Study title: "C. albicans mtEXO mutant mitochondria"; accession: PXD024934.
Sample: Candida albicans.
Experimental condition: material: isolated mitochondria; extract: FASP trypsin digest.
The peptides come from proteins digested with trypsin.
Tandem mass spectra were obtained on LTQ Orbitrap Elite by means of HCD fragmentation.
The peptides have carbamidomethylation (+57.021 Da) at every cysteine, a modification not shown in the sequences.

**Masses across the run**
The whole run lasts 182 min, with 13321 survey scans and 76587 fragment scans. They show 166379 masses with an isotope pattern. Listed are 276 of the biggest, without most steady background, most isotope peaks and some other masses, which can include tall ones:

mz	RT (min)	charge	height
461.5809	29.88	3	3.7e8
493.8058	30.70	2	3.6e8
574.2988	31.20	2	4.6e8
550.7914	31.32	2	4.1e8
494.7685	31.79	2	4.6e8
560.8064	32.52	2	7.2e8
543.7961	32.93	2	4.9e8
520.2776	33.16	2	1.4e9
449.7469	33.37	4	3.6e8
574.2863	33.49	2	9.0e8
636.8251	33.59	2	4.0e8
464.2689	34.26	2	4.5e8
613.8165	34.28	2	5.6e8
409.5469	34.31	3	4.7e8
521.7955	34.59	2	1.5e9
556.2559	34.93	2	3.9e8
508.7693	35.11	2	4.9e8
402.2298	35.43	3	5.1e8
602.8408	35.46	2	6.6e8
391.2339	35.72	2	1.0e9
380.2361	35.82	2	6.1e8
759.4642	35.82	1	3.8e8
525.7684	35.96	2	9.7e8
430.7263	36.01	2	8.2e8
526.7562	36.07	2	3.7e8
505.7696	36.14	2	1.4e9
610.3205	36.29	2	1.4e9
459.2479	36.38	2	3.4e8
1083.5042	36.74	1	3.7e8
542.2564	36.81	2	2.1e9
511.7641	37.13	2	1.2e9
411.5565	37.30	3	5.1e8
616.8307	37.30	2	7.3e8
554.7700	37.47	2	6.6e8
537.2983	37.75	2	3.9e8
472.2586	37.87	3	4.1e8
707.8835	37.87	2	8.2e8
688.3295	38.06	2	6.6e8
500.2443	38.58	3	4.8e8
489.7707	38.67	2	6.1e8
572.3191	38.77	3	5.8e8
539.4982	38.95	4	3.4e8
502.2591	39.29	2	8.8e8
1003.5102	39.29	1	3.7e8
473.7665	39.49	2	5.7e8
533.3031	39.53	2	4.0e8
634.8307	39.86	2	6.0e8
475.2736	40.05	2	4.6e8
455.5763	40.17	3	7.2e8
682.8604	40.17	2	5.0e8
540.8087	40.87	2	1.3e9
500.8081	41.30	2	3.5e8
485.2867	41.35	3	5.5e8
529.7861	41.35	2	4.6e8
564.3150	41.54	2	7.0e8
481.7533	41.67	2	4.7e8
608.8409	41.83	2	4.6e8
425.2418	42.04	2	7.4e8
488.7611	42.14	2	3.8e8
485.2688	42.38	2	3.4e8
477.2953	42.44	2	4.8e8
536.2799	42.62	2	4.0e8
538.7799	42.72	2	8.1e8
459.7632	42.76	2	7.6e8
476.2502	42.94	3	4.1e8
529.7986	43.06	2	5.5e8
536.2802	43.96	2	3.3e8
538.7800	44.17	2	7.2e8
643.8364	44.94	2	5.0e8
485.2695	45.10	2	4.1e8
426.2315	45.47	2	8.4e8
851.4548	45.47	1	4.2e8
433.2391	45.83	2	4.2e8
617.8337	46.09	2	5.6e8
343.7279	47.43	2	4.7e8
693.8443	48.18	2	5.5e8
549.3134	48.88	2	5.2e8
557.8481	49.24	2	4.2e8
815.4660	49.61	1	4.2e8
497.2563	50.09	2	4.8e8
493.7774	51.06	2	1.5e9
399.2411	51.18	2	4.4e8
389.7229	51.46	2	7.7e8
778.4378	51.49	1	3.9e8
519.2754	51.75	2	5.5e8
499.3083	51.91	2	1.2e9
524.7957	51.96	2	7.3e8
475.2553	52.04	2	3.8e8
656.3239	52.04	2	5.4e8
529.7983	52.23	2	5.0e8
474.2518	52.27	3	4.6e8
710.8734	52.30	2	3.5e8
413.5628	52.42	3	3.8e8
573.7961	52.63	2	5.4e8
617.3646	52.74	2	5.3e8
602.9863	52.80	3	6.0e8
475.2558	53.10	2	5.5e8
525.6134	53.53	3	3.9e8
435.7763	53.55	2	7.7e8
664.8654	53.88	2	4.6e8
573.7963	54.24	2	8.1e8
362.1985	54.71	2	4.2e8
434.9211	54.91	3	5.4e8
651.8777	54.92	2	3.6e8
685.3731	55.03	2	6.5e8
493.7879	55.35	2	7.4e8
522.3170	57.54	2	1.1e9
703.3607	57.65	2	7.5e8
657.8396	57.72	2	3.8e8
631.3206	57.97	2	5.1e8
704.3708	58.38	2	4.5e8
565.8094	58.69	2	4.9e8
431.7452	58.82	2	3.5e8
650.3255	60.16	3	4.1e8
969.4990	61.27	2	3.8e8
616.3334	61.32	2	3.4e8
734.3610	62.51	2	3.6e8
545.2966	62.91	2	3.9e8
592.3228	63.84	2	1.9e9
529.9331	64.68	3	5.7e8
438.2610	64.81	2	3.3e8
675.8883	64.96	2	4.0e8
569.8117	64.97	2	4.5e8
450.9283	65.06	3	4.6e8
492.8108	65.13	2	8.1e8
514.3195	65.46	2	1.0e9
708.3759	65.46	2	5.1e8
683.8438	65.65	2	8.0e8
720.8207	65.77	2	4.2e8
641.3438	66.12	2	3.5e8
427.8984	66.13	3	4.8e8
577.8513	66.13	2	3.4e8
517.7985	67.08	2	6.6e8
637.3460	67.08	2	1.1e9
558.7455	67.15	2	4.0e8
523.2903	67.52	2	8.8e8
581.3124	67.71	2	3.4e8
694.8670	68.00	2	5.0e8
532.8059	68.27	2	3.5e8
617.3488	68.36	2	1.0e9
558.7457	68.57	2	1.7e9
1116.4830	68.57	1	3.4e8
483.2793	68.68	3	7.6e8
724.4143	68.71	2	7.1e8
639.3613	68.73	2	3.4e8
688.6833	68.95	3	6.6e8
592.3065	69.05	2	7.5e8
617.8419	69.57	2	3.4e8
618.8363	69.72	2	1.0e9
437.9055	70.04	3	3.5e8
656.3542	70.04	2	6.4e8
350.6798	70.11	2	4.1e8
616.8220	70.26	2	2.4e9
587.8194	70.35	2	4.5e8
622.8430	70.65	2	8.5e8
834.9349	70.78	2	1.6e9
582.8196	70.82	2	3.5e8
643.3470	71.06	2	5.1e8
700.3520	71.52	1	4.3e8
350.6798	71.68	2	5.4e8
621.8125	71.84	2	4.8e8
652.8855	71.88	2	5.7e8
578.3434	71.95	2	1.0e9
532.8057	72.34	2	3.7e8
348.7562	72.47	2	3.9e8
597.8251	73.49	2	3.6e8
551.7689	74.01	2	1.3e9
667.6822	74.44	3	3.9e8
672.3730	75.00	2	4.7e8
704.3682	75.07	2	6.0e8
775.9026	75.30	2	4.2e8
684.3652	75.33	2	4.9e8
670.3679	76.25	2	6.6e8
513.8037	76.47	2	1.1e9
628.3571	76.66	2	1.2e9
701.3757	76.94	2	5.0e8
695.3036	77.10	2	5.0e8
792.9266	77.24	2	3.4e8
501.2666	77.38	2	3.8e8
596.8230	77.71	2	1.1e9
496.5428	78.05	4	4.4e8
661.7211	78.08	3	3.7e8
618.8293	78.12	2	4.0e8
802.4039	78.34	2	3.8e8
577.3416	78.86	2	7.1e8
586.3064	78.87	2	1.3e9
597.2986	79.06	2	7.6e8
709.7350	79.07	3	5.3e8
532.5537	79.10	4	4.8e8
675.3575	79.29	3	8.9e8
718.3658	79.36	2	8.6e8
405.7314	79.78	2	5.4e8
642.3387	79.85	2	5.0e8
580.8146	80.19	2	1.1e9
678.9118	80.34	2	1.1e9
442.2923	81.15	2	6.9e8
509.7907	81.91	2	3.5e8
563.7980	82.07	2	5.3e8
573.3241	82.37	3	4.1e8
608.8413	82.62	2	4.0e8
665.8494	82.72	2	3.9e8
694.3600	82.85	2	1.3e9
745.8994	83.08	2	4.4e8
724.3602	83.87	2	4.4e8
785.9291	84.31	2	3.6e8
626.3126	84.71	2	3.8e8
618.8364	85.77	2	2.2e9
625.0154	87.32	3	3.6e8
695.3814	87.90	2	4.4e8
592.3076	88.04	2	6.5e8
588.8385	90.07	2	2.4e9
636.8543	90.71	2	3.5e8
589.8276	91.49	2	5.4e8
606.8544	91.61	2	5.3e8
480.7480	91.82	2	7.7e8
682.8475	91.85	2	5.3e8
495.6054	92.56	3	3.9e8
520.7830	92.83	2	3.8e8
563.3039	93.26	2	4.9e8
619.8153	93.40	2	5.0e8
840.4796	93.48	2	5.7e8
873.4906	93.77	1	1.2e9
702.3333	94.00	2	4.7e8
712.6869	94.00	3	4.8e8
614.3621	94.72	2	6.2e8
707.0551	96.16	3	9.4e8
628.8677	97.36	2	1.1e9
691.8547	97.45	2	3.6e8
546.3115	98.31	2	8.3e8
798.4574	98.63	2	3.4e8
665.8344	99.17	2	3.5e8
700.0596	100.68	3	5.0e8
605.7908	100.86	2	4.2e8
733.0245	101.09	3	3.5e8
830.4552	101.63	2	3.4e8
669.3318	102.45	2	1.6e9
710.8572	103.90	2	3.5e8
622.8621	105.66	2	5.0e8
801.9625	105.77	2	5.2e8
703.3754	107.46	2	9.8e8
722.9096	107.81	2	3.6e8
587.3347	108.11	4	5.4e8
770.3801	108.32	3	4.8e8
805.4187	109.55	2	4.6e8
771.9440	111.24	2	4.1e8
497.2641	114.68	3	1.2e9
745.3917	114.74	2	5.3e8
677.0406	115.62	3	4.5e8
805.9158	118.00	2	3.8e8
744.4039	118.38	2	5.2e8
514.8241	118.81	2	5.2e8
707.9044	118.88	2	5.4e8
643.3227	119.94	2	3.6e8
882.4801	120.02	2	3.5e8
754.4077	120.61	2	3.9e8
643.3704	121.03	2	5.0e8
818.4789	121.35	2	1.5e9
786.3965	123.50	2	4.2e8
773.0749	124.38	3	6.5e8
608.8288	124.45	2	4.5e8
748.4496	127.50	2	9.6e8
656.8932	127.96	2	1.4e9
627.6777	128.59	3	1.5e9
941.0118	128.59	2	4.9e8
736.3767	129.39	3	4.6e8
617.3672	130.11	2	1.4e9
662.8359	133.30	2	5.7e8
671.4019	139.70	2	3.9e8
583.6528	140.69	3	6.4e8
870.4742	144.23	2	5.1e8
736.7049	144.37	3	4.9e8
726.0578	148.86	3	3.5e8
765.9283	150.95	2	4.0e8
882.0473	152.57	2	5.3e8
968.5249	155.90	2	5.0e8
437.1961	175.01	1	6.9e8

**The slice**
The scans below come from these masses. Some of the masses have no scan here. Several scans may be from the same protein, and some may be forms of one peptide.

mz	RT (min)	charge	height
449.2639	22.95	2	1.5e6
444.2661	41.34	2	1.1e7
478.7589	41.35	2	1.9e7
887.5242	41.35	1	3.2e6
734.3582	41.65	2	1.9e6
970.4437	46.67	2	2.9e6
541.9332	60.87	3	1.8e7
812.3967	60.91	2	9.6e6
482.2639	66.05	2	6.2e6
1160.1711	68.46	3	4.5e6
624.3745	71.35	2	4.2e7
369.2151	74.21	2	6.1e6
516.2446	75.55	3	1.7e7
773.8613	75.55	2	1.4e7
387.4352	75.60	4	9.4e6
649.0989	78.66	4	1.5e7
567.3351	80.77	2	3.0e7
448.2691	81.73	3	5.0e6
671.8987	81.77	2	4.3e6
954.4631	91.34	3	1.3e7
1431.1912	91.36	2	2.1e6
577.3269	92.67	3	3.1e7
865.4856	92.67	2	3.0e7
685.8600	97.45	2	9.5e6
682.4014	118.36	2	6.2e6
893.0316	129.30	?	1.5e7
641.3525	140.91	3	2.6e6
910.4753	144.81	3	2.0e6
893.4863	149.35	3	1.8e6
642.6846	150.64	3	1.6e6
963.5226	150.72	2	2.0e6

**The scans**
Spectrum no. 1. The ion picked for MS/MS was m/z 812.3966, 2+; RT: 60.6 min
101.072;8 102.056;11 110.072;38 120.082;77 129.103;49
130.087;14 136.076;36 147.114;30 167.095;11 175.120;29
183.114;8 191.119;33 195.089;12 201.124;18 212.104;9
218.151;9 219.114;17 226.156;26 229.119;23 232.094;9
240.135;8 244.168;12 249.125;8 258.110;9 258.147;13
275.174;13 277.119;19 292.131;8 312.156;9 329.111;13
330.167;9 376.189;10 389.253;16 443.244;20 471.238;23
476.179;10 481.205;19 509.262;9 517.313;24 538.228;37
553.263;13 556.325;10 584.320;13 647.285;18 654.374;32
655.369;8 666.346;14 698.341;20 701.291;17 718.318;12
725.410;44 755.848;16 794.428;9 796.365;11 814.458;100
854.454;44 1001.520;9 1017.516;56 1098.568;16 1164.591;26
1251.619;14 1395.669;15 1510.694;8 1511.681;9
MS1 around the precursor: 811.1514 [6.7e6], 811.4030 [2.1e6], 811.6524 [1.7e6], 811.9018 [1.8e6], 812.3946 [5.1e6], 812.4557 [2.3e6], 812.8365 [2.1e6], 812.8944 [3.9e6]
Assignments: 101.072 (immonium Q); 102.056 (immonium E); 110.072 (immonium H); 120.082 (immonium F); 136.076 (immonium Y); 175.120 (y(1)); 201.124 (a(2)); 229.119 (b(2)); 232.094 (int(SGS)); 292.131 (int(GSF)); 389.253 (y(3)); 509.262 (y(8) 2+); 517.313 (y(4)); 654.374 (y(5)); 698.341 (y(12) 2+); 725.410 (y(6)); 755.848 (y(13) 2+); 854.454 (y(7)); 1017.516 (y(8)); 1164.591 (y(9)); 1251.619 (y(10)); 1395.669 (y(12)); 1510.694 (y(13))
Matches:
#1 IDSGSFYEAHQTLR (confidence 99%)
Source protein: Golgi to ER traffic protein 4 (CAALFM_C502210WA, A0A1D8PND7)

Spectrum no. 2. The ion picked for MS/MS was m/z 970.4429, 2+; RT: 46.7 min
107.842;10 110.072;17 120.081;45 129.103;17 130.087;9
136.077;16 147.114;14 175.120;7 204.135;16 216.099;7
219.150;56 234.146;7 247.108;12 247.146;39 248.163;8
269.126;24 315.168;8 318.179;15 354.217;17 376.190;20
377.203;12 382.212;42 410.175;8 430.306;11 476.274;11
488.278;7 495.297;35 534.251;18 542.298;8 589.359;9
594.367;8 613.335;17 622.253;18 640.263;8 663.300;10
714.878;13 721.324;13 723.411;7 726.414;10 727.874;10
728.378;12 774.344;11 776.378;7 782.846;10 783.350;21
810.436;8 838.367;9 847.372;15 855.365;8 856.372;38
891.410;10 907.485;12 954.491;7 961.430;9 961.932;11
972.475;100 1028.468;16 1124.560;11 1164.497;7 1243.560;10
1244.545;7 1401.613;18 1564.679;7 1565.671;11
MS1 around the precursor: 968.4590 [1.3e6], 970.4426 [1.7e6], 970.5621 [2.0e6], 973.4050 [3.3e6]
Assignments: 110.072 (immonium H); 120.081 (immonium F); 129.103 (y(1)-H2O); 130.087 (y(1)-NH3); 136.077 (immonium Y); 147.114 (y(1)); 204.135 (y(2)); 216.099 (int(SQ)); 219.150 (a(2)); 247.146 (b(2)); 318.179 (y(3)); 376.190 (b(3)); 534.251 (y(5)); 663.300 (y(6)); 774.344 (y(14)-NH3 2+); 776.378 (y(7)); 782.846 (y(14) 2+); 838.367 (y(15)-H2O 2+); 847.372 (y(15) 2+); 891.410 (y(8)); 961.430 (prec-H2O 2+); 961.932 (prec-NH3 2+); 1028.468 (y(9)); 1164.497 (b(10)); 1243.560 (y(11)); 1401.613 (y(13)); 1564.679 (y(14)); 1565.671 (y(14) isotope)
Matches:
#1 FVEYGTSQHDIESENGK (confidence 99%)
Source protein: Golgi to ER traffic protein 4 (CAALFM_C502210WA, A0A1D8PND7)

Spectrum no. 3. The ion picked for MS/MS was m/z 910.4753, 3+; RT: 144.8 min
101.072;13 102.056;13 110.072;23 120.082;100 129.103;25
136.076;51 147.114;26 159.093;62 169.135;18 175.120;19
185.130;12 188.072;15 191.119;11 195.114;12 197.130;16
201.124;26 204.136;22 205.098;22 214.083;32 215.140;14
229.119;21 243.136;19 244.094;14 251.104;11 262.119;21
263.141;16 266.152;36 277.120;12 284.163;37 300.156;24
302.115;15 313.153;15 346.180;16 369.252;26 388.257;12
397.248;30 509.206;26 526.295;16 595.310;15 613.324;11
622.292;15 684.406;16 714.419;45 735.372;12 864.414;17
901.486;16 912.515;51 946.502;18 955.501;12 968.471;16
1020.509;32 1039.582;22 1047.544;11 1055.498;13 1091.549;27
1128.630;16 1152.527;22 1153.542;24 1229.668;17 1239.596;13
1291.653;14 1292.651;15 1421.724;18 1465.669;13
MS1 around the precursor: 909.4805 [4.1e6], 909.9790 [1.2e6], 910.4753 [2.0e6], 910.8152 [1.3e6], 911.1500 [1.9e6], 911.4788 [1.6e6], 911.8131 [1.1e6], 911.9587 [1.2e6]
Assignments: nothing assigned
Matches: unassigned

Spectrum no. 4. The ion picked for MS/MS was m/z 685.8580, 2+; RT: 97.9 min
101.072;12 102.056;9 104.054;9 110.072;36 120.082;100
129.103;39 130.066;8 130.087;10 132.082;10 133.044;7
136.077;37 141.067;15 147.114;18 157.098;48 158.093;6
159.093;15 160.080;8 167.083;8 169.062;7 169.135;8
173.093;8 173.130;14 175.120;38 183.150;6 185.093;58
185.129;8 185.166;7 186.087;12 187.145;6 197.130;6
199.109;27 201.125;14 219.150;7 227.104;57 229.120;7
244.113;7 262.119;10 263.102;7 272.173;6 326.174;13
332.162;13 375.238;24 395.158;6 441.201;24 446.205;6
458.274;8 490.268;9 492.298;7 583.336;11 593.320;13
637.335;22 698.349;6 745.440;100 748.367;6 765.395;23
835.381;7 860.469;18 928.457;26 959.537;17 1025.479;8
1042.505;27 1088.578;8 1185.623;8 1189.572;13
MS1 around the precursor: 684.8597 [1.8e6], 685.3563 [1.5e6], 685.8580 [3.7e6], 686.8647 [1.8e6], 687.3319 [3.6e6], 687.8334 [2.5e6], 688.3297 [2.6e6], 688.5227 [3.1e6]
Assignments: 102.056 (immonium E); 120.082 (immonium F); 158.093 (a(2)); 169.062 (b(2)-NH3); 175.120 (y(1)); 186.087 (b(2)); 326.174 (int(PEV)); 395.158 (b(4)-NH3); 441.201 (int(PEVD)); 492.298 (y(4)); 593.320 (y(11) 2+); 745.440 (y(7)); 860.469 (y(8)); 959.537 (y(9)); 1088.578 (y(10)); 1185.623 (y(11))
Matches:
#1 ANPEVDPGVFLGR (confidence 99%)
Source protein: Golgi to ER traffic protein 4 (CAALFM_C502210WA, A0A1D8PND7)

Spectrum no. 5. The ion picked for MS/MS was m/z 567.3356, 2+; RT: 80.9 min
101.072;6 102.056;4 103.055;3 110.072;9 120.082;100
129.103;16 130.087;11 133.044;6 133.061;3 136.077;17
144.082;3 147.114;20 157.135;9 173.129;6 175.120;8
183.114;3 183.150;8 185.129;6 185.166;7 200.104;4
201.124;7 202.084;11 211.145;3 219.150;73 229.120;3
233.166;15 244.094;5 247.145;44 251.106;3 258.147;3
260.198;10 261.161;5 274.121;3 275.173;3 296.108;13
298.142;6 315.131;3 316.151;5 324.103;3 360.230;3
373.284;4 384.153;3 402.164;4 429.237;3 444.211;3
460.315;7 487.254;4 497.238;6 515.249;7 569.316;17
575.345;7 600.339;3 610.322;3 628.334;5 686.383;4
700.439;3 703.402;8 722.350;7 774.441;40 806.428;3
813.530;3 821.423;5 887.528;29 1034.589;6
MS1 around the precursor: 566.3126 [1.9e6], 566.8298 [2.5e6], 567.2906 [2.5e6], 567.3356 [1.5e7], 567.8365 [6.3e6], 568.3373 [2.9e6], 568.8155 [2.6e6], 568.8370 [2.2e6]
Assignments: 101.072 (immonium Q); 120.082 (immonium F); 129.103 (y(1)-H2O); 130.087 (y(1)-NH3); 147.114 (y(1)); 157.135 (int(IA-CO)); 173.129 (int(SL-CO)); 183.114 (int(SL-H2O)); 185.129 (int(IA)); 200.104 (int(AQ)); 201.124 (int(SL)); 219.150 (a(2)); 233.166 (int(FI-CO)); 244.094 (int(QD)); 247.145 (b(2)); 260.198 (y(2)); 261.161 (int(FI)); 298.142 (int(DSL-H2O)); 315.131 (int(AQD)); 316.151 (int(DSL)); 360.230 (b(3)); 373.284 (y(3)); 402.164 (int(AQDS)); 429.237 (int(DSLI)); 444.211 (int(QDSL)); 460.315 (y(4)); 575.345 (y(5)); 686.383 (y(6)-NH3); 703.402 (y(6)); 774.441 (y(7)); 887.528 (y(8)); 1034.589 (y(9))
Matches:
#1 VFIAQDSLIK (confidence 99%)
Source protein: Increased recombination centers protein 22-1 (IRC22-1, Q59YF4) (or a close relative)

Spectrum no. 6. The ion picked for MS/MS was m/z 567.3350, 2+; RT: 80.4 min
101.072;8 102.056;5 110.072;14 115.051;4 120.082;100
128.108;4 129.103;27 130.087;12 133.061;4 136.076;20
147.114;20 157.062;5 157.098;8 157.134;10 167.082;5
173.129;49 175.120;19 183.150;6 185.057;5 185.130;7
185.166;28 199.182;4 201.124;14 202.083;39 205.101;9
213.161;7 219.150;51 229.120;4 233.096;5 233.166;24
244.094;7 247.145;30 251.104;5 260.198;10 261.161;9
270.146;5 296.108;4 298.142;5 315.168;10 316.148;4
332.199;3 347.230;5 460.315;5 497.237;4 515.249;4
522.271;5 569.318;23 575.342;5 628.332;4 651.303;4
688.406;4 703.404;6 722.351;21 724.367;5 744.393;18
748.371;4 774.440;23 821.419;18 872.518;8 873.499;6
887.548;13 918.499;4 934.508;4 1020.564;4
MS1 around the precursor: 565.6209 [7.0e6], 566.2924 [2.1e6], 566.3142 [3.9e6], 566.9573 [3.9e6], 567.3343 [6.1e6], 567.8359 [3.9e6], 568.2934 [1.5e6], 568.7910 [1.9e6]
Same precursor as scan 5. The peaks in common include scan 5's b(2), y(1), y(2), y(4), y(5), y(6) and y(7).
Assignments: 101.072 (immonium Q); 120.082 (immonium F); 129.103 (y(1)-H2O); 130.087 (y(1)-NH3); 147.114 (y(1)); 219.150 (a(2)); 247.145 (b(2)); 260.198 (y(2)); 332.199 (int(FIA)); 460.315 (y(4)); 575.342 (y(5)); 703.404 (y(6)); 774.440 (y(7))
Matches:
#1 VFIAQDSLIK (confidence 99%)
Source protein: Increased recombination centers protein 22-1 (IRC22-1, Q59YF4) (or a close relative)

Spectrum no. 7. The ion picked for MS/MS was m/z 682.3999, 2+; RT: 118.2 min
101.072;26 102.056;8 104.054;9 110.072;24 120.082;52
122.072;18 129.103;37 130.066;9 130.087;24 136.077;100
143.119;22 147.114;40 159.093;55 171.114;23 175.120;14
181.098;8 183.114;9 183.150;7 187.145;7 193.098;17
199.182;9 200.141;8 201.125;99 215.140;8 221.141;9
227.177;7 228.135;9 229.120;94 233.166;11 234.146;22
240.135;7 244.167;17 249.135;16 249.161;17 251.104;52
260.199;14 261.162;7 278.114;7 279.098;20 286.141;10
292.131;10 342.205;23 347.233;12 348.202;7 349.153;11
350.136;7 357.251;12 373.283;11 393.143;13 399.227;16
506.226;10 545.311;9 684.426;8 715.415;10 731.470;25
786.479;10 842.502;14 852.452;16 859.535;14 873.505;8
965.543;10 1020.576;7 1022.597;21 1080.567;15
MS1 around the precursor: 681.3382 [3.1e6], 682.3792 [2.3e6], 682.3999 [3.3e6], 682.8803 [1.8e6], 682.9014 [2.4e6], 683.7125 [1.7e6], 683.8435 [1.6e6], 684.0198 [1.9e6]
Assignments: 101.072 (immonium Q); 129.103 (y(1)-H2O); 130.087 (y(1)-NH3); 136.077 (immonium Y); 147.114 (y(1)); 201.125 (a(2)); 229.120 (b(2)); 260.199 (y(2)); 342.205 (b(3)); 349.153 (int(YQG)); 373.283 (y(3)); 731.470 (y(7)); 842.502 (y(8)-NH3); 859.535 (y(8)); 1022.597 (y(9))
Matches:
#1 DLLYQGSTILLK (confidence 99%)
Source protein: Golgi to ER traffic protein 4 (CAALFM_C502210WA, A0A1D8PND7)
Looks chimeric with: LGIDINDYIISK [z=2] - 171.114 (b(2)); 234.146 (y(2)); 347.233 (y(3)); 399.227 (b(4)); 852.452 (y(7)); 965.543 (y(8)); 1080.567 (y(9))

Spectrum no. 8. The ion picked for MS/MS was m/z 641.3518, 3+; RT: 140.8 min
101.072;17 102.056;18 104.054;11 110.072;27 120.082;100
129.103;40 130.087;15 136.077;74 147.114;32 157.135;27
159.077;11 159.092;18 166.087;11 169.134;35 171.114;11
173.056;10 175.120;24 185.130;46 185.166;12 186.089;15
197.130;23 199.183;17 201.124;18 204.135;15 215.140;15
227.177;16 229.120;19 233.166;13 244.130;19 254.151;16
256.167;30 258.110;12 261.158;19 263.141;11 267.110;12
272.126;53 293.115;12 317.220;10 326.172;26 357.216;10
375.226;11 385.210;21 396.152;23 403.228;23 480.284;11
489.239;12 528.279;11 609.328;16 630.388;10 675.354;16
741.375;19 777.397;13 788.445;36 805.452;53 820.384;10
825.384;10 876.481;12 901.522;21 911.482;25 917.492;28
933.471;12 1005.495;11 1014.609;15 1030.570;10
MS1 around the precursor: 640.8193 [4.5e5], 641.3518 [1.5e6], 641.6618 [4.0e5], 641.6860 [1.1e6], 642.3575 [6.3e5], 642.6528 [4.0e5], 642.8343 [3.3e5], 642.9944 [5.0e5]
Assignments: 101.072 (immonium Q); 102.056 (immonium E); 129.103 (y(1)-H2O); 130.087 (y(1)-NH3); 136.077 (immonium Y); 147.114 (y(1)); 159.077 (b(2)); 204.135 (y(2)); 254.151 (b(3)-H2O); 317.220 (y(3)); 326.172 (int(PVE)); 403.228 (y(7) 2+); 480.284 (y(4)); 489.239 (int(PVEY)); 528.279 (b(5)); 609.328 (y(5)); 805.452 (y(7)); 820.384 (b(7)); 876.481 (y(8)); 933.471 (b(8))
Matches:
#1 GTLQQYELLAPVEYLGK (confidence 99%)
Source protein: Golgi to ER traffic protein 4 (CAALFM_C502210WA, A0A1D8PND7)

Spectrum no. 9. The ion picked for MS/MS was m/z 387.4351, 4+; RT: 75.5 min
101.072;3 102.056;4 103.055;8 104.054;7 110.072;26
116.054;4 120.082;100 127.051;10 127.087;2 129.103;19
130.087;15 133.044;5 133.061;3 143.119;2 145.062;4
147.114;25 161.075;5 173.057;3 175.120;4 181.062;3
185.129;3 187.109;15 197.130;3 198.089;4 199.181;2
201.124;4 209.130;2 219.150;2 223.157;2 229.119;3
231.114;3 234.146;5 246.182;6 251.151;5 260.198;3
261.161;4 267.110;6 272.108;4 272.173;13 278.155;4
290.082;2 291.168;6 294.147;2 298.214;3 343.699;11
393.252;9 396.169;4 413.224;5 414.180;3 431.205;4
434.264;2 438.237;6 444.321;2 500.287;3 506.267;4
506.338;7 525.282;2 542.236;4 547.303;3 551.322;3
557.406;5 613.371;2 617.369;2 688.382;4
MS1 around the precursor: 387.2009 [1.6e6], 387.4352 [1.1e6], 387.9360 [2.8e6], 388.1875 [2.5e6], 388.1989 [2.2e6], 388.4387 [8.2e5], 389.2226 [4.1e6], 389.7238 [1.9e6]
Assignments: 102.056 (immonium E); 110.072 (immonium H); 120.082 (immonium F); 127.051 (int(GS-H2O)); 129.103 (y(1)-H2O); 130.087 (y(1)-NH3); 133.044 (immonium C(cam)); 145.062 (int(GS)); 147.114 (y(1)); 173.057 (int(GD)); 223.157 (int(LH-CO)); 234.146 (y(2)); 251.151 (int(LH)); 261.161 (int(LF)); 290.082 (int(CE)); 291.168 (y(3)); 413.224 (y(7) 2+); 438.237 (y(4)); 525.282 (y(9)-H2O 2+); 551.322 (y(5)); 688.382 (y(6))
Matches:
#1 FGDCELHHLFGSK (confidence 99%)
Source protein: Golgi to ER traffic protein 4 (CAALFM_C502210WA, A0A1D8PND7)

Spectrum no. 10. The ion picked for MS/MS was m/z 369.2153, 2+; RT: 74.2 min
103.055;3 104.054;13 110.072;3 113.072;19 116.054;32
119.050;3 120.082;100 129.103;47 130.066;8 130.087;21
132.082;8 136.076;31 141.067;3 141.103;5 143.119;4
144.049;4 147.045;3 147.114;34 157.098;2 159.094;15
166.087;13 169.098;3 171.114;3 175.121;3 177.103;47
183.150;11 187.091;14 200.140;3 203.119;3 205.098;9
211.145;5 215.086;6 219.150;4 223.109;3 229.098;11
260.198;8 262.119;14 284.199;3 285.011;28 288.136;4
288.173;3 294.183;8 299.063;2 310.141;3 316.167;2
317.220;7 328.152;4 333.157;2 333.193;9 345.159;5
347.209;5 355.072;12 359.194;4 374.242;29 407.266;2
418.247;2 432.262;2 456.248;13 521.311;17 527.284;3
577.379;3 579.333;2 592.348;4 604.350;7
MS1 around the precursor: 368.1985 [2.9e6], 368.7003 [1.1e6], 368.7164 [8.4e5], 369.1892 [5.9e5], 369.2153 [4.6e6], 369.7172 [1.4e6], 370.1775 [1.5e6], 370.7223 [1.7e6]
Assignments: nothing assigned
Matches: none found

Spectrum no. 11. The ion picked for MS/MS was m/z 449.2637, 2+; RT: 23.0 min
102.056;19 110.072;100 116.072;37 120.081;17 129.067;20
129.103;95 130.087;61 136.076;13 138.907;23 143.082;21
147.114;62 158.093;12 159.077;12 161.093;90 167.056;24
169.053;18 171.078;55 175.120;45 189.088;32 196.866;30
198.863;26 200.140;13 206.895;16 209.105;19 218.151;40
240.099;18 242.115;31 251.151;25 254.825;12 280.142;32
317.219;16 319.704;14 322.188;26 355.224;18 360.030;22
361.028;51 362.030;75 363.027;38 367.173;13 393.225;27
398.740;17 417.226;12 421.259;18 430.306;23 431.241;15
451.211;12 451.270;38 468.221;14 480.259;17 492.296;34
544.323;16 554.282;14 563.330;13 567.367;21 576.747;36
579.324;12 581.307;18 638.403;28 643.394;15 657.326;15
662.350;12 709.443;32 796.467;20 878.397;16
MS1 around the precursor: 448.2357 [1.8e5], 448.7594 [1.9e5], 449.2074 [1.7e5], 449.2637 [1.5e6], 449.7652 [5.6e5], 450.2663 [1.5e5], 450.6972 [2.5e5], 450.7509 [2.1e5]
Assignments: 110.072 (immonium H); 129.103 (y(1)-H2O); 130.087 (y(1)-NH3); 147.114 (y(1)); 161.093 (a(2)); 171.078 (b(2)-H2O); 189.088 (b(2)); 200.140 (y(2)-H2O); 218.151 (y(2)); 242.115 (b(3)-H2O); 280.142 (int(AAH)); 317.219 (y(3)); 319.704 (y(6) 2+); 322.188 (int(AHL)); 355.224 (y(7) 2+); 367.173 (int(SAAH)); 393.225 (int(AAHL)); 398.740 (y(8) 2+); 421.259 (int(AHLV)); 430.306 (y(4)); 468.221 (b(5)); 567.367 (y(5)); 581.307 (b(6)); 638.403 (y(6)); 709.443 (y(7)); 796.467 (y(8))
Matches:
#1 TSAAHLVAK (confidence 99%)
Source protein: Replication factor C subunit 1 (RFC1, A0A1D8PHI0)

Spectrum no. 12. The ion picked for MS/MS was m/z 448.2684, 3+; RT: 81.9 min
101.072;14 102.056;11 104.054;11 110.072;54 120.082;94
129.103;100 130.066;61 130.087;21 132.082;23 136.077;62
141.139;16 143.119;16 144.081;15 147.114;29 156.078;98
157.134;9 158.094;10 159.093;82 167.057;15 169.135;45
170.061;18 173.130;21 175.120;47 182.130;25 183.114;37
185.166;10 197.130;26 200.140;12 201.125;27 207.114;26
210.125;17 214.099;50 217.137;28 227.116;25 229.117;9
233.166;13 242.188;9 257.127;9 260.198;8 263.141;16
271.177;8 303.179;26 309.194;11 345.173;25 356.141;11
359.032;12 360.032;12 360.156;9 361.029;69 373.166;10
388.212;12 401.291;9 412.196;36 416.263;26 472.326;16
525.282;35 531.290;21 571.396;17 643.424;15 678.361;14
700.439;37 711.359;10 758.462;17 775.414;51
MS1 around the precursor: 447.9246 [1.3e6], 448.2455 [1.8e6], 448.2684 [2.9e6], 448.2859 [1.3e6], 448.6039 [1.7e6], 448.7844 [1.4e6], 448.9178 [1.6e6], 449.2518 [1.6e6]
Assignments: 101.072 (a(1)); 120.082 (immonium F); 158.094 (y(1)-NH3); 175.120 (y(1)); 200.140 (a(2)); 210.125 (b(2)-H2O); 303.179 (y(3)); 309.194 (b(3)-H2O); 360.156 (int(PFD)); 388.212 (y(7) 2+); 416.263 (y(4)); 531.290 (y(5)); 678.361 (y(6)); 775.414 (y(7))
Matches:
#1 QVVLKPFDIAGR (confidence 99%)
Source protein: Replication factor C subunit 1 (RFC1, A0A1D8PHI0)

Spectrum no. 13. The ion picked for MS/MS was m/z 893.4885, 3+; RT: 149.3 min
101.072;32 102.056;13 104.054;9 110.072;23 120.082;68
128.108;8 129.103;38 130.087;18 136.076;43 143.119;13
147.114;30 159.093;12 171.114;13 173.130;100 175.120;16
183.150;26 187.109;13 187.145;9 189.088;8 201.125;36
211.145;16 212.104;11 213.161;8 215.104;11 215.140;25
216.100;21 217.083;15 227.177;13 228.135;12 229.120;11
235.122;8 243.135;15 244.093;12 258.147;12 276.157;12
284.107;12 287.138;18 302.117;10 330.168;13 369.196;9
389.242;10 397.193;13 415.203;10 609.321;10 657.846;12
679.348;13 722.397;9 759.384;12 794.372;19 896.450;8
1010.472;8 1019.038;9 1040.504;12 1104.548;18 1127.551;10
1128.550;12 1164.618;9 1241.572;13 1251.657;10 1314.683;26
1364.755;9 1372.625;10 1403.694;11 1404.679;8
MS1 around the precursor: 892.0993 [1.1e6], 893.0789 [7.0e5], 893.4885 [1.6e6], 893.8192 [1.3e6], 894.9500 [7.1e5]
Assignments: 101.072 (immonium Q); 102.056 (immonium E); 110.072 (immonium H); 120.082 (immonium F); 129.103 (y(1)-H2O); 130.087 (y(1)-NH3); 147.114 (y(1)); 173.130 (a(2)); 201.125 (b(2)); 258.147 (y(2)-H2O); 276.157 (y(2)); 330.168 (int(TDI)); 389.242 (y(3)); 609.321 (y(10) 2+); 657.846 (y(11) 2+); 1104.548 (y(9)); 1314.683 (y(11)); 1364.755 (b(12))
Matches:
#1 TVTDILPHFVQLPIEEQDTLIEK (confidence 90%)
Source protein: Uncharacterized protein (COE2, Q5AGX2)

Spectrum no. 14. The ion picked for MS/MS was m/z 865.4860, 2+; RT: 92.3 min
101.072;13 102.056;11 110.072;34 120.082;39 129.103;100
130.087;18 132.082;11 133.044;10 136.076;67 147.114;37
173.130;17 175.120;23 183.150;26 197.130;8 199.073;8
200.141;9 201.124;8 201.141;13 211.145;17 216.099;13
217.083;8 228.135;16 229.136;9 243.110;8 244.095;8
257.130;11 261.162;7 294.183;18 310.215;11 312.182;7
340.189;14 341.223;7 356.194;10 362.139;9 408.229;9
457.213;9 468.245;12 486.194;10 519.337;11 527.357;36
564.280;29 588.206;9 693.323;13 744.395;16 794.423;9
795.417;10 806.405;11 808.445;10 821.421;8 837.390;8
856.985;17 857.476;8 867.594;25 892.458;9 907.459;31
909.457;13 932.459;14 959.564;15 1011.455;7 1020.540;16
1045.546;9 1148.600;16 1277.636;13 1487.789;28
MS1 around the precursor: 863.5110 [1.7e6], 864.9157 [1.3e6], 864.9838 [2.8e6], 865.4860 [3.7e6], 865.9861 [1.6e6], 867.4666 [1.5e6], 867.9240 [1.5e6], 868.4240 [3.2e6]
Assignments: 101.072 (a(1)); 102.056 (immonium E); 120.082 (immonium F); 129.103 (y(1)-H2O); 130.087 (y(1)-NH3); 147.114 (y(1)); 294.183 (y(2)); 408.229 (y(3)); 856.985 (prec-NH3 2+)
Matches:
#1 QAELTRPVQSVLNFK (confidence 60%)
Source protein: NADH:ubiquinone oxidoreductase intermediate-associated protein 30 domain-containing protein (CAALFM_C101630WA, A0A1D8PCJ4), if the peptide is right

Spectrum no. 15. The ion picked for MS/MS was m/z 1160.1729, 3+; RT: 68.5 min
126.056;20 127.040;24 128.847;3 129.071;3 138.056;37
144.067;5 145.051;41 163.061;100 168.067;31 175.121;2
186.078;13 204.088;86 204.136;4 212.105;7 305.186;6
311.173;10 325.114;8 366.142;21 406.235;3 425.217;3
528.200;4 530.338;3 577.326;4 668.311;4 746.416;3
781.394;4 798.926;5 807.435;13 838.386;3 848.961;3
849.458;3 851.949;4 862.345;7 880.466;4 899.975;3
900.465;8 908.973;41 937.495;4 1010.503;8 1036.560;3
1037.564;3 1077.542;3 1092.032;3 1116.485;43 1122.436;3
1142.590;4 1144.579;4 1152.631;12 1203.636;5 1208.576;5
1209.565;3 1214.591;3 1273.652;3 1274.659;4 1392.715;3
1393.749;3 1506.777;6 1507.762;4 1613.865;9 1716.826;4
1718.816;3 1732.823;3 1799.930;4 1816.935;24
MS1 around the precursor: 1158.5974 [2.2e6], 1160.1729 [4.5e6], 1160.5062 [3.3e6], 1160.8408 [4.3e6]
Assignments: 138.056 (HexNAc fragment oxonium); 144.067 (HexNAc fragment oxonium); 168.067 (HexNAc-2H2O oxonium); 186.078 (HexNAc-H2O oxonium); 204.088 (HexNAc oxonium); 204.136 (y(2)); 212.105 (b(2)); 305.186 (y(3)); 311.173 (b(3)); 366.142 (HexHexNAc oxonium); 406.235 (y(4)); 425.217 (b(4)); 528.200 (Hex2HexNAc oxonium); 668.311 (b(6)); 781.394 (b(7)); 807.435 (Y0 2+); 880.466 (b(8)); 908.973 (Y1 2+); 1010.503 (Y2 2+); 1077.542 (b(10)-H2O); 1392.715 (b(13)-H2O); 1613.865 (Y0); 1816.935 (Y1)
Matches:
#1 NPVNNEIVTN[+1864.6342]LTTGK (confidence 90%)
Source protein: Increased recombination centers protein 22-1 (IRC22-1, Q59YF4)

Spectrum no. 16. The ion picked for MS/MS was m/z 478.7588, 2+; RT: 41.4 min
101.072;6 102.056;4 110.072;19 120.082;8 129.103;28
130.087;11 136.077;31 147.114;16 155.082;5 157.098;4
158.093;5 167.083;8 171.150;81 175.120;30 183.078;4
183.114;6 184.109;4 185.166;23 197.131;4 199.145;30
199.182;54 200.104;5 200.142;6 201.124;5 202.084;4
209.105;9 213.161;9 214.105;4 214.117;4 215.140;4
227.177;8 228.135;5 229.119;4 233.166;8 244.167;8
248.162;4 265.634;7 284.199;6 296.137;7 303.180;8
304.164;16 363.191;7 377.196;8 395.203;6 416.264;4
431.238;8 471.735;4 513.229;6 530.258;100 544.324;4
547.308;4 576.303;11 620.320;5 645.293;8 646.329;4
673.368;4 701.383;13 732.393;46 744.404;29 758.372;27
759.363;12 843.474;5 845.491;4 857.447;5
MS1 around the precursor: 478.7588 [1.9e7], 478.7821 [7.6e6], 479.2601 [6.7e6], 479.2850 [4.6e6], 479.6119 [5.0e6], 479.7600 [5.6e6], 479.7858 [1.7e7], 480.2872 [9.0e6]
Assignments: 102.056 (immonium E); 158.093 (y(1)-NH3); 171.150 (a(2)); 175.120 (y(1)); 199.145 (b(2)); 265.634 (y(4) 2+); 304.164 (y(2)); 513.229 (y(4)-NH3); 530.258 (y(4)); 645.293 (y(5)); 758.372 (y(6)); 857.447 (y(7))
Matches:
#1 VVLDPEER (confidence 99%)
Source protein: Golgi to ER traffic protein 4 (CAALFM_C502210WA, A0A1D8PND7)

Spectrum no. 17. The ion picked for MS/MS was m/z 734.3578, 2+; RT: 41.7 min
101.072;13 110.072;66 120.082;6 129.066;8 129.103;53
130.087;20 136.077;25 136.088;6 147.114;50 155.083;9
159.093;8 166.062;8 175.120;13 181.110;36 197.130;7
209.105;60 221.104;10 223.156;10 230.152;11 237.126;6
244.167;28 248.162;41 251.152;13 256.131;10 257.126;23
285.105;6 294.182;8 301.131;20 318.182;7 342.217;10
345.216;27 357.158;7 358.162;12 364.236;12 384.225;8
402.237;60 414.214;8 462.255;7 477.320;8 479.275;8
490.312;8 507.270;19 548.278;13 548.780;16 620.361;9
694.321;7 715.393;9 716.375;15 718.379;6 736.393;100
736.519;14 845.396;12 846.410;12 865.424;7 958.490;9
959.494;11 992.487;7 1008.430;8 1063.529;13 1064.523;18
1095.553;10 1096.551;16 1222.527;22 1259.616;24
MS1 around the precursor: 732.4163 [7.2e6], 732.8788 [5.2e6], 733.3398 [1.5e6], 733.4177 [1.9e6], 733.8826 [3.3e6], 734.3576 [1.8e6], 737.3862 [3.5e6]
Assignments: 101.072 (immonium Q); 110.072 (immonium H); 129.103 (y(1)-H2O); 130.087 (y(1)-NH3); 147.114 (y(1)); 181.110 (a(2)); 209.105 (b(2)); 318.182 (y(3)); 1259.616 (y(11))
Matches:
#1 HAPTDLNQLCGNK (confidence 90%)
Source protein: Replication factor C subunit 1 (RFC1, A0A1D8PHI0)
Looks chimeric with: GAAGIHIEDQAPGTK [z=2] - 129.066 (b(2)); 248.162 (y(2)); 257.126 (b(4)); 402.237 (y(4)); 507.270 (b(6)); 845.396 (y(8)); 958.490 (y(9))

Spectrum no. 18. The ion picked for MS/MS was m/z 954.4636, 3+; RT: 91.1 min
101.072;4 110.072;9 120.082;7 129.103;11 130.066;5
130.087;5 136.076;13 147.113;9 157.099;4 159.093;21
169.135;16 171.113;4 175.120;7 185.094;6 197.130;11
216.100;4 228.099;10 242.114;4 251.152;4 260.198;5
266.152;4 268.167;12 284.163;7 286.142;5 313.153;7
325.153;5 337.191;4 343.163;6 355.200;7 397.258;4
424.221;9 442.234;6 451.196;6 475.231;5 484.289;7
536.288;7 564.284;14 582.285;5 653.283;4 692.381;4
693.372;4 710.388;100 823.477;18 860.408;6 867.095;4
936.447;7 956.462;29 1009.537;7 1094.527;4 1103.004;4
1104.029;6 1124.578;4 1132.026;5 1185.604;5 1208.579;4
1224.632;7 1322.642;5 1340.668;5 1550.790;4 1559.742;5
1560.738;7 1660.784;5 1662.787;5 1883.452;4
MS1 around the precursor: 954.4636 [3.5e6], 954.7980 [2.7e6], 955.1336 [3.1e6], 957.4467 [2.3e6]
Assignments: 110.072 (immonium H); 129.103 (y(1)-H2O); 130.087 (y(1)-NH3); 136.076 (immonium Y); 147.113 (y(1)); 157.099 (int(SP-CO)); 159.093 (immonium W); 169.135 (int(PV-CO)); 171.113 (int(VA)); 185.094 (int(SP)); 197.130 (int(PV)); 216.100 (int(TN)); 228.099 (b(3)-H2O); 242.114 (int(SGP)); 251.152 (int(HL)); 260.198 (y(2)); 266.152 (int(SPV-H2O)); 268.167 (int(PVA)); 284.163 (int(SPV)); 286.142 (int(PST)); 313.153 (int(ASGP)); 325.153 (b(4)-H2O); 343.163 (b(4)); 355.200 (int(SPVA)); 397.258 (y(3)); 424.221 (b(5)-H2O); 442.234 (b(5)); 451.196 (int(PESH)); 484.289 (y(4)); 582.285 (b(7)-H2O); 692.381 (y(6)-H2O); 710.388 (y(6)); 823.477 (y(7)); 1009.537 (y(8)); 1094.527 (y(20)-NH3 2+); 1224.632 (y(10)); 1322.642 (y(11)-NH3); 1559.742 (y(13)); 1560.738 (y(13) isotope); 1660.784 (y(14))
Matches:
#1 ASSPVASGPSTTSATGYDTNWIPESHLK (confidence 90%)
Source protein: Increased recombination centers protein 22-1 (IRC22-1, Q59YF4)

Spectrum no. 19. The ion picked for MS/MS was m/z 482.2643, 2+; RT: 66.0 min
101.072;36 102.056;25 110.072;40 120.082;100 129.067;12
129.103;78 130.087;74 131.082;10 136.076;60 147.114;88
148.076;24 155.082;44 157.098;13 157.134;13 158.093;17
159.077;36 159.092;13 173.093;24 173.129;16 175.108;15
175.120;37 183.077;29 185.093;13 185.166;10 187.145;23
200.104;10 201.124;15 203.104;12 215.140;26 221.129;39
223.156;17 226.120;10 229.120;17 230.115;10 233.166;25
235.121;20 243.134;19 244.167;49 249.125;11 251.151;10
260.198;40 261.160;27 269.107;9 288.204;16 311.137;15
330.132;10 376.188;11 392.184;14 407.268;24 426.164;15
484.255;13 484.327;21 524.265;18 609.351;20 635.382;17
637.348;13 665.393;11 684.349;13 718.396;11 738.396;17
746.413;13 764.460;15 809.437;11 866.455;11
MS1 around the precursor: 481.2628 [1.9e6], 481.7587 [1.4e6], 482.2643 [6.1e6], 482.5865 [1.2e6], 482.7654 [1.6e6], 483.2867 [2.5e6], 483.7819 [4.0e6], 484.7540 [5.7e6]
Assignments: 101.072 (immonium Q); 102.056 (a(1)); 120.082 (immonium F); 129.103 (y(1)-H2O); 130.087 (y(1)-NH3); 147.114 (y(1)); 173.093 (a(2)); 183.077 (b(2)-H2O); 260.198 (y(2)); 311.137 (b(3)-H2O); 376.188 (int(DIF)); 407.268 (y(3)); 426.164 (b(4)-H2O); 635.382 (y(5)); 746.413 (y(6)-NH3)
Matches:
#1 EAQDIFLK (confidence 98%)
Source protein: Golgi to ER traffic protein 4 (CAALFM_C502210WA, A0A1D8PND7)

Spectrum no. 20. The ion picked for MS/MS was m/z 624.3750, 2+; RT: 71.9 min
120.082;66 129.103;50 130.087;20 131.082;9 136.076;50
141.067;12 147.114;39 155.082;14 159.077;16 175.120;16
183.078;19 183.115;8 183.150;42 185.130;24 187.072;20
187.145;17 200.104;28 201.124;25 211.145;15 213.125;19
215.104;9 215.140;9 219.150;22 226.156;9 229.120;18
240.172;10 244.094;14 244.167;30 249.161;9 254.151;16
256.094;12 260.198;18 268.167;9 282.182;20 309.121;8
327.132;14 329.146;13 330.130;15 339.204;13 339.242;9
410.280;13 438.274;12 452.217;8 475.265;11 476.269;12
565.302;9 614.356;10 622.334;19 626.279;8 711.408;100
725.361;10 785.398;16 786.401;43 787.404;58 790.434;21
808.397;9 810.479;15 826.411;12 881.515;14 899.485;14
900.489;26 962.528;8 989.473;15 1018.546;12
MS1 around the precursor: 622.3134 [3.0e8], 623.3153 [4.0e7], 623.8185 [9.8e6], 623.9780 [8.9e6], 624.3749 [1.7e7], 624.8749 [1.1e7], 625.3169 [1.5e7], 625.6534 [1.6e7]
Assignments: 129.103 (a(2)); 130.087 (y(1)-NH3); 147.114 (y(1)); 226.156 (a(3)); 254.151 (b(3)); 260.198 (y(2)); 268.167 (int(GPI)); 282.182 (int(PIA)); 339.204 (int(GPIA)); 410.280 (a(5)); 438.274 (b(5)); 452.217 (int(PPGEA)); 565.302 (int(PPGEAI)); 614.356 (y(6)); 711.408 (y(7)); 810.479 (y(8)); 881.515 (y(9))
Matches:
#1 VGPIAVPPGEAIK (confidence 99%)
Source protein: Increased recombination centers protein 22-1 (IRC22-1, Q59YF4) (or a close relative)

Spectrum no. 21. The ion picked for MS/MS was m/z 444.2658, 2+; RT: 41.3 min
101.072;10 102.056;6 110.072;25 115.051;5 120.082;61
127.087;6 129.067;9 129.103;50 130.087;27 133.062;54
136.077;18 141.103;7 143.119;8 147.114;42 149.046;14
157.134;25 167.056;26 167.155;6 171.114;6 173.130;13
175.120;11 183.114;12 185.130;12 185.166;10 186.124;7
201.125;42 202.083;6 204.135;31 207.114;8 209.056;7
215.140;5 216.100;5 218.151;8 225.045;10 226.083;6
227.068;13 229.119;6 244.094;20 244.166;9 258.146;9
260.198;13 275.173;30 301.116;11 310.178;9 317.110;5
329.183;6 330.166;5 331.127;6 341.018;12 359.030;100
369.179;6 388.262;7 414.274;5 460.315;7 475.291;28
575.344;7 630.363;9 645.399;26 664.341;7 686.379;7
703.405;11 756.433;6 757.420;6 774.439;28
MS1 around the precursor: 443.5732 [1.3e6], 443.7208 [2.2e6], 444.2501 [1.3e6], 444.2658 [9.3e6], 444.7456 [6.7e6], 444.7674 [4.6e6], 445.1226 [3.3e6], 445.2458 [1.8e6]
Compared with scan 6, this peptide measures about 246.14 Da lighter. Shared peaks include that scan's y(1), y(2), y(4), y(5), y(6) and y(7).
Assignments: 101.072 (immonium Q); 129.103 (y(1)-H2O); 130.087 (y(1)-NH3); 147.114 (y(1)); 157.134 (a(2)); 185.130 (b(2)); 260.198 (y(2)); 460.315 (y(4)); 575.344 (y(5)); 686.379 (y(6)-NH3); 703.405 (y(6)); 756.433 (y(7)-H2O); 757.420 (y(7)-NH3); 774.439 (y(7))
Matches:
#1 IAQDSLIK (confidence 99%)
Source protein: Increased recombination centers protein 22-1 (IRC22-1, Q59YF4) (or a close relative)

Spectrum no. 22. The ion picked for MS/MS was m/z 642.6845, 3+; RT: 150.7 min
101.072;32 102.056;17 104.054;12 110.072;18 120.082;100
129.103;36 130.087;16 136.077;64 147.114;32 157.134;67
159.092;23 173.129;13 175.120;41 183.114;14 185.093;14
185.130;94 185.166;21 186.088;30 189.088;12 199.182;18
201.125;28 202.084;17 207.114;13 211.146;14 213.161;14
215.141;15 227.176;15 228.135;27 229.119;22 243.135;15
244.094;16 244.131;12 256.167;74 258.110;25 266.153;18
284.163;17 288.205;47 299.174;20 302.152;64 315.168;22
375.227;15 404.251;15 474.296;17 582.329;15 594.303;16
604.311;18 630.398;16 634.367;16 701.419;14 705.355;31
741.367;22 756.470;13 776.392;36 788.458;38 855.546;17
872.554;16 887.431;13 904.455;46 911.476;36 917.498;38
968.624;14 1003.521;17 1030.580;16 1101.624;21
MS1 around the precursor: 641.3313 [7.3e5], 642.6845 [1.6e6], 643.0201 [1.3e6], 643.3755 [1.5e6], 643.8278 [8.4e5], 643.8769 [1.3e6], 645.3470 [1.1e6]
Assignments: 101.072 (immonium Q); 175.120 (y(1)); 201.125 (a(2)); 229.119 (b(2)); 288.205 (y(2)); 604.311 (y(5)); 705.355 (y(6)); 776.392 (y(7)); 887.431 (y(8)-NH3); 904.455 (y(8)); 1003.521 (y(9))
Matches:
#1 LDPSVIGQLVQATSNDIR (confidence 90%)
Source protein: Replication factor C subunit 1 (RFC1, A0A1D8PHI0)
Looks chimeric with: IAALESAGVVVEK [z=2] - 147.114 (y(1)); 185.130 (b(2)); 256.167 (b(3)); 375.227 (y(3)); 474.296 (y(4)); 701.419 (y(7)); 788.458 (y(8)); 917.498 (y(9)); 1030.580 (y(10)); 1101.624 (y(11))

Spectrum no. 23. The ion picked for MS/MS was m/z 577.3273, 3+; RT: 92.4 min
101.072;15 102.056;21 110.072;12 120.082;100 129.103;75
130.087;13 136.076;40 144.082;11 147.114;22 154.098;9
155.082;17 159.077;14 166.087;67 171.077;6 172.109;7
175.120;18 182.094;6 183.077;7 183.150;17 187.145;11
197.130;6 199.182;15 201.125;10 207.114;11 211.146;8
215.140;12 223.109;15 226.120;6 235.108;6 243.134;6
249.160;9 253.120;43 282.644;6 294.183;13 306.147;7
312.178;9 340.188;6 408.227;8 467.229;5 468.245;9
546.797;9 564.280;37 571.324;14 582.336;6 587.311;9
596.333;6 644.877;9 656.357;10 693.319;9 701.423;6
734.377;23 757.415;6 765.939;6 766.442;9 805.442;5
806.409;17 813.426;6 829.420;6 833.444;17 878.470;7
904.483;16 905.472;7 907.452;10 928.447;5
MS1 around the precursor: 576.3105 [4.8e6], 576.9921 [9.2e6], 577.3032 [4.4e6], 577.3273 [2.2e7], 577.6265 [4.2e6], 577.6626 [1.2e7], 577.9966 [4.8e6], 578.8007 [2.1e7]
Assignments: 101.072 (a(1)); 102.056 (immonium E); 120.082 (immonium F); 129.103 (y(1)-H2O); 130.087 (y(1)-NH3); 147.114 (y(1)); 172.109 (a(2)); 182.094 (b(2)-H2O); 183.077 (b(2)-NH3); 294.183 (y(2)); 408.227 (y(3)); 546.797 (b(10)-H2O 2+); 571.324 (prec-H2O 3+); 596.333 (b(11)-H2O 2+); 644.877 (y(11) 2+); 701.423 (y(12) 2+); 765.939 (y(13) 2+); 766.442 (y(13) 2+ isotope)
Matches:
#1 QAELTRPVQSVLNFK (confidence 90%)
Source protein: NADH:ubiquinone oxidoreductase intermediate-associated protein 30 domain-containing protein (CAALFM_C101630WA, A0A1D8PCJ4)

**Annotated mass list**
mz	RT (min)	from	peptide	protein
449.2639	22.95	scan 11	TSAAHLVAK	RFC1
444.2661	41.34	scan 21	IAQDSLIK	IRC22-1 (or a close relative)
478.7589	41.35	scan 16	VVLDPEER	Golgi to ER traffic protein 4 (A0A1D8PND7)
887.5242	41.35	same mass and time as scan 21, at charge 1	IAQDSLIK	IRC22-1 (or a close relative)
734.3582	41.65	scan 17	HAPTDLNQLCGNK	RFC1
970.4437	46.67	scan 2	FVEYGTSQHDIESENGK	Golgi to ER traffic protein 4 (A0A1D8PND7)
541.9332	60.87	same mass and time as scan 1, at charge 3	IDSGSFYEAHQTLR	Golgi to ER traffic protein 4 (A0A1D8PND7)
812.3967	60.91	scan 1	IDSGSFYEAHQTLR	Golgi to ER traffic protein 4 (A0A1D8PND7)
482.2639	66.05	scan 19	EAQDIFLK	Golgi to ER traffic protein 4 (A0A1D8PND7)
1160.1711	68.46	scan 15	NPVNNEIVTN[+1864.6342]LTTGK	IRC22-1
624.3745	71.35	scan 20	VGPIAVPPGEAIK	IRC22-1 (or a close relative)
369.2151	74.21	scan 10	unlabelled	-
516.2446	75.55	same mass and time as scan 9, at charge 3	FGDCELHHLFGSK	Golgi to ER traffic protein 4 (A0A1D8PND7)
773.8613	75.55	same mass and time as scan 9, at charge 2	FGDCELHHLFGSK	Golgi to ER traffic protein 4 (A0A1D8PND7)
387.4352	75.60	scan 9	FGDCELHHLFGSK	Golgi to ER traffic protein 4 (A0A1D8PND7)
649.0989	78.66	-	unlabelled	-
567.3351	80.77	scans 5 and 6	VFIAQDSLIK	IRC22-1 (or a close relative)
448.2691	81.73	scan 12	QVVLKPFDIAGR	RFC1
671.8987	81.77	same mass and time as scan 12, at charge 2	QVVLKPFDIAGR	RFC1
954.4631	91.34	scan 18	ASSPVASGPSTTSATGYDTNWIPESHLK	IRC22-1
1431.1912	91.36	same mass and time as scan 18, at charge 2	ASSPVASGPSTTSATGYDTNWIPESHLK	IRC22-1
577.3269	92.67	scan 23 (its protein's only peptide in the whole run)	QAELTRPVQSVLNFK	NADH:ubiquinone oxidoreductase intermediate-associated protein 30 domain-containing protein (A0A1D8PCJ4) (rests on one peptide)
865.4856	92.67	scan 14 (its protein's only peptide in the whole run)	QAELTRPVQSVLNFK (uncertain)	NADH:ubiquinone oxidoreductase intermediate-associated protein 30 domain-containing protein (A0A1D8PCJ4), if the peptide is right (rests on one peptide)
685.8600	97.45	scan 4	ANPEVDPGVFLGR	Golgi to ER traffic protein 4 (A0A1D8PND7)
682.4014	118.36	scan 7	DLLYQGSTILLK	Golgi to ER traffic protein 4 (A0A1D8PND7)
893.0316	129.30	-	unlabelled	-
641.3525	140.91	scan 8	GTLQQYELLAPVEYLGK	Golgi to ER traffic protein 4 (A0A1D8PND7)
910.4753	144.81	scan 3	unlabelled	-
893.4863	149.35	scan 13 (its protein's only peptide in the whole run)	TVTDILPHFVQLPIEEQDTLIEK	COE2 (rests on one peptide)
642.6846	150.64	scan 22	LDPSVIGQLVQATSNDIR	RFC1
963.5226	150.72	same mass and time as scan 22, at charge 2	LDPSVIGQLVQATSNDIR	RFC1

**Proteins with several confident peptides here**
- Scans 1, 2, 4, 7, 8, 9, 16 and 19: 8 peptides of Golgi to ER traffic protein 4 (CAALFM_C502210WA, A0A1D8PND7). These scans cover residues 16-29, 46-57, 125-137, 141-165, 197-209, 225-232 and 285-301 of its 327 residues.
- Scans 5, 6, 15, 18, 20 and 21: 5 peptides of Increased recombination centers protein 22-1 (IRC22-1, Q59YF4). These scans cover residues 82-109, 129-138 and 204-231 of its 239 residues. 3 of the peptides could also come from a close relative.
- Scans 11, 12, 17 and 22: 4 peptides of Replication factor C subunit 1 (RFC1, A0A1D8PHI0). These scans cover residues 341-353, 398-406, 537-554 and 585-596 of its 888 residues.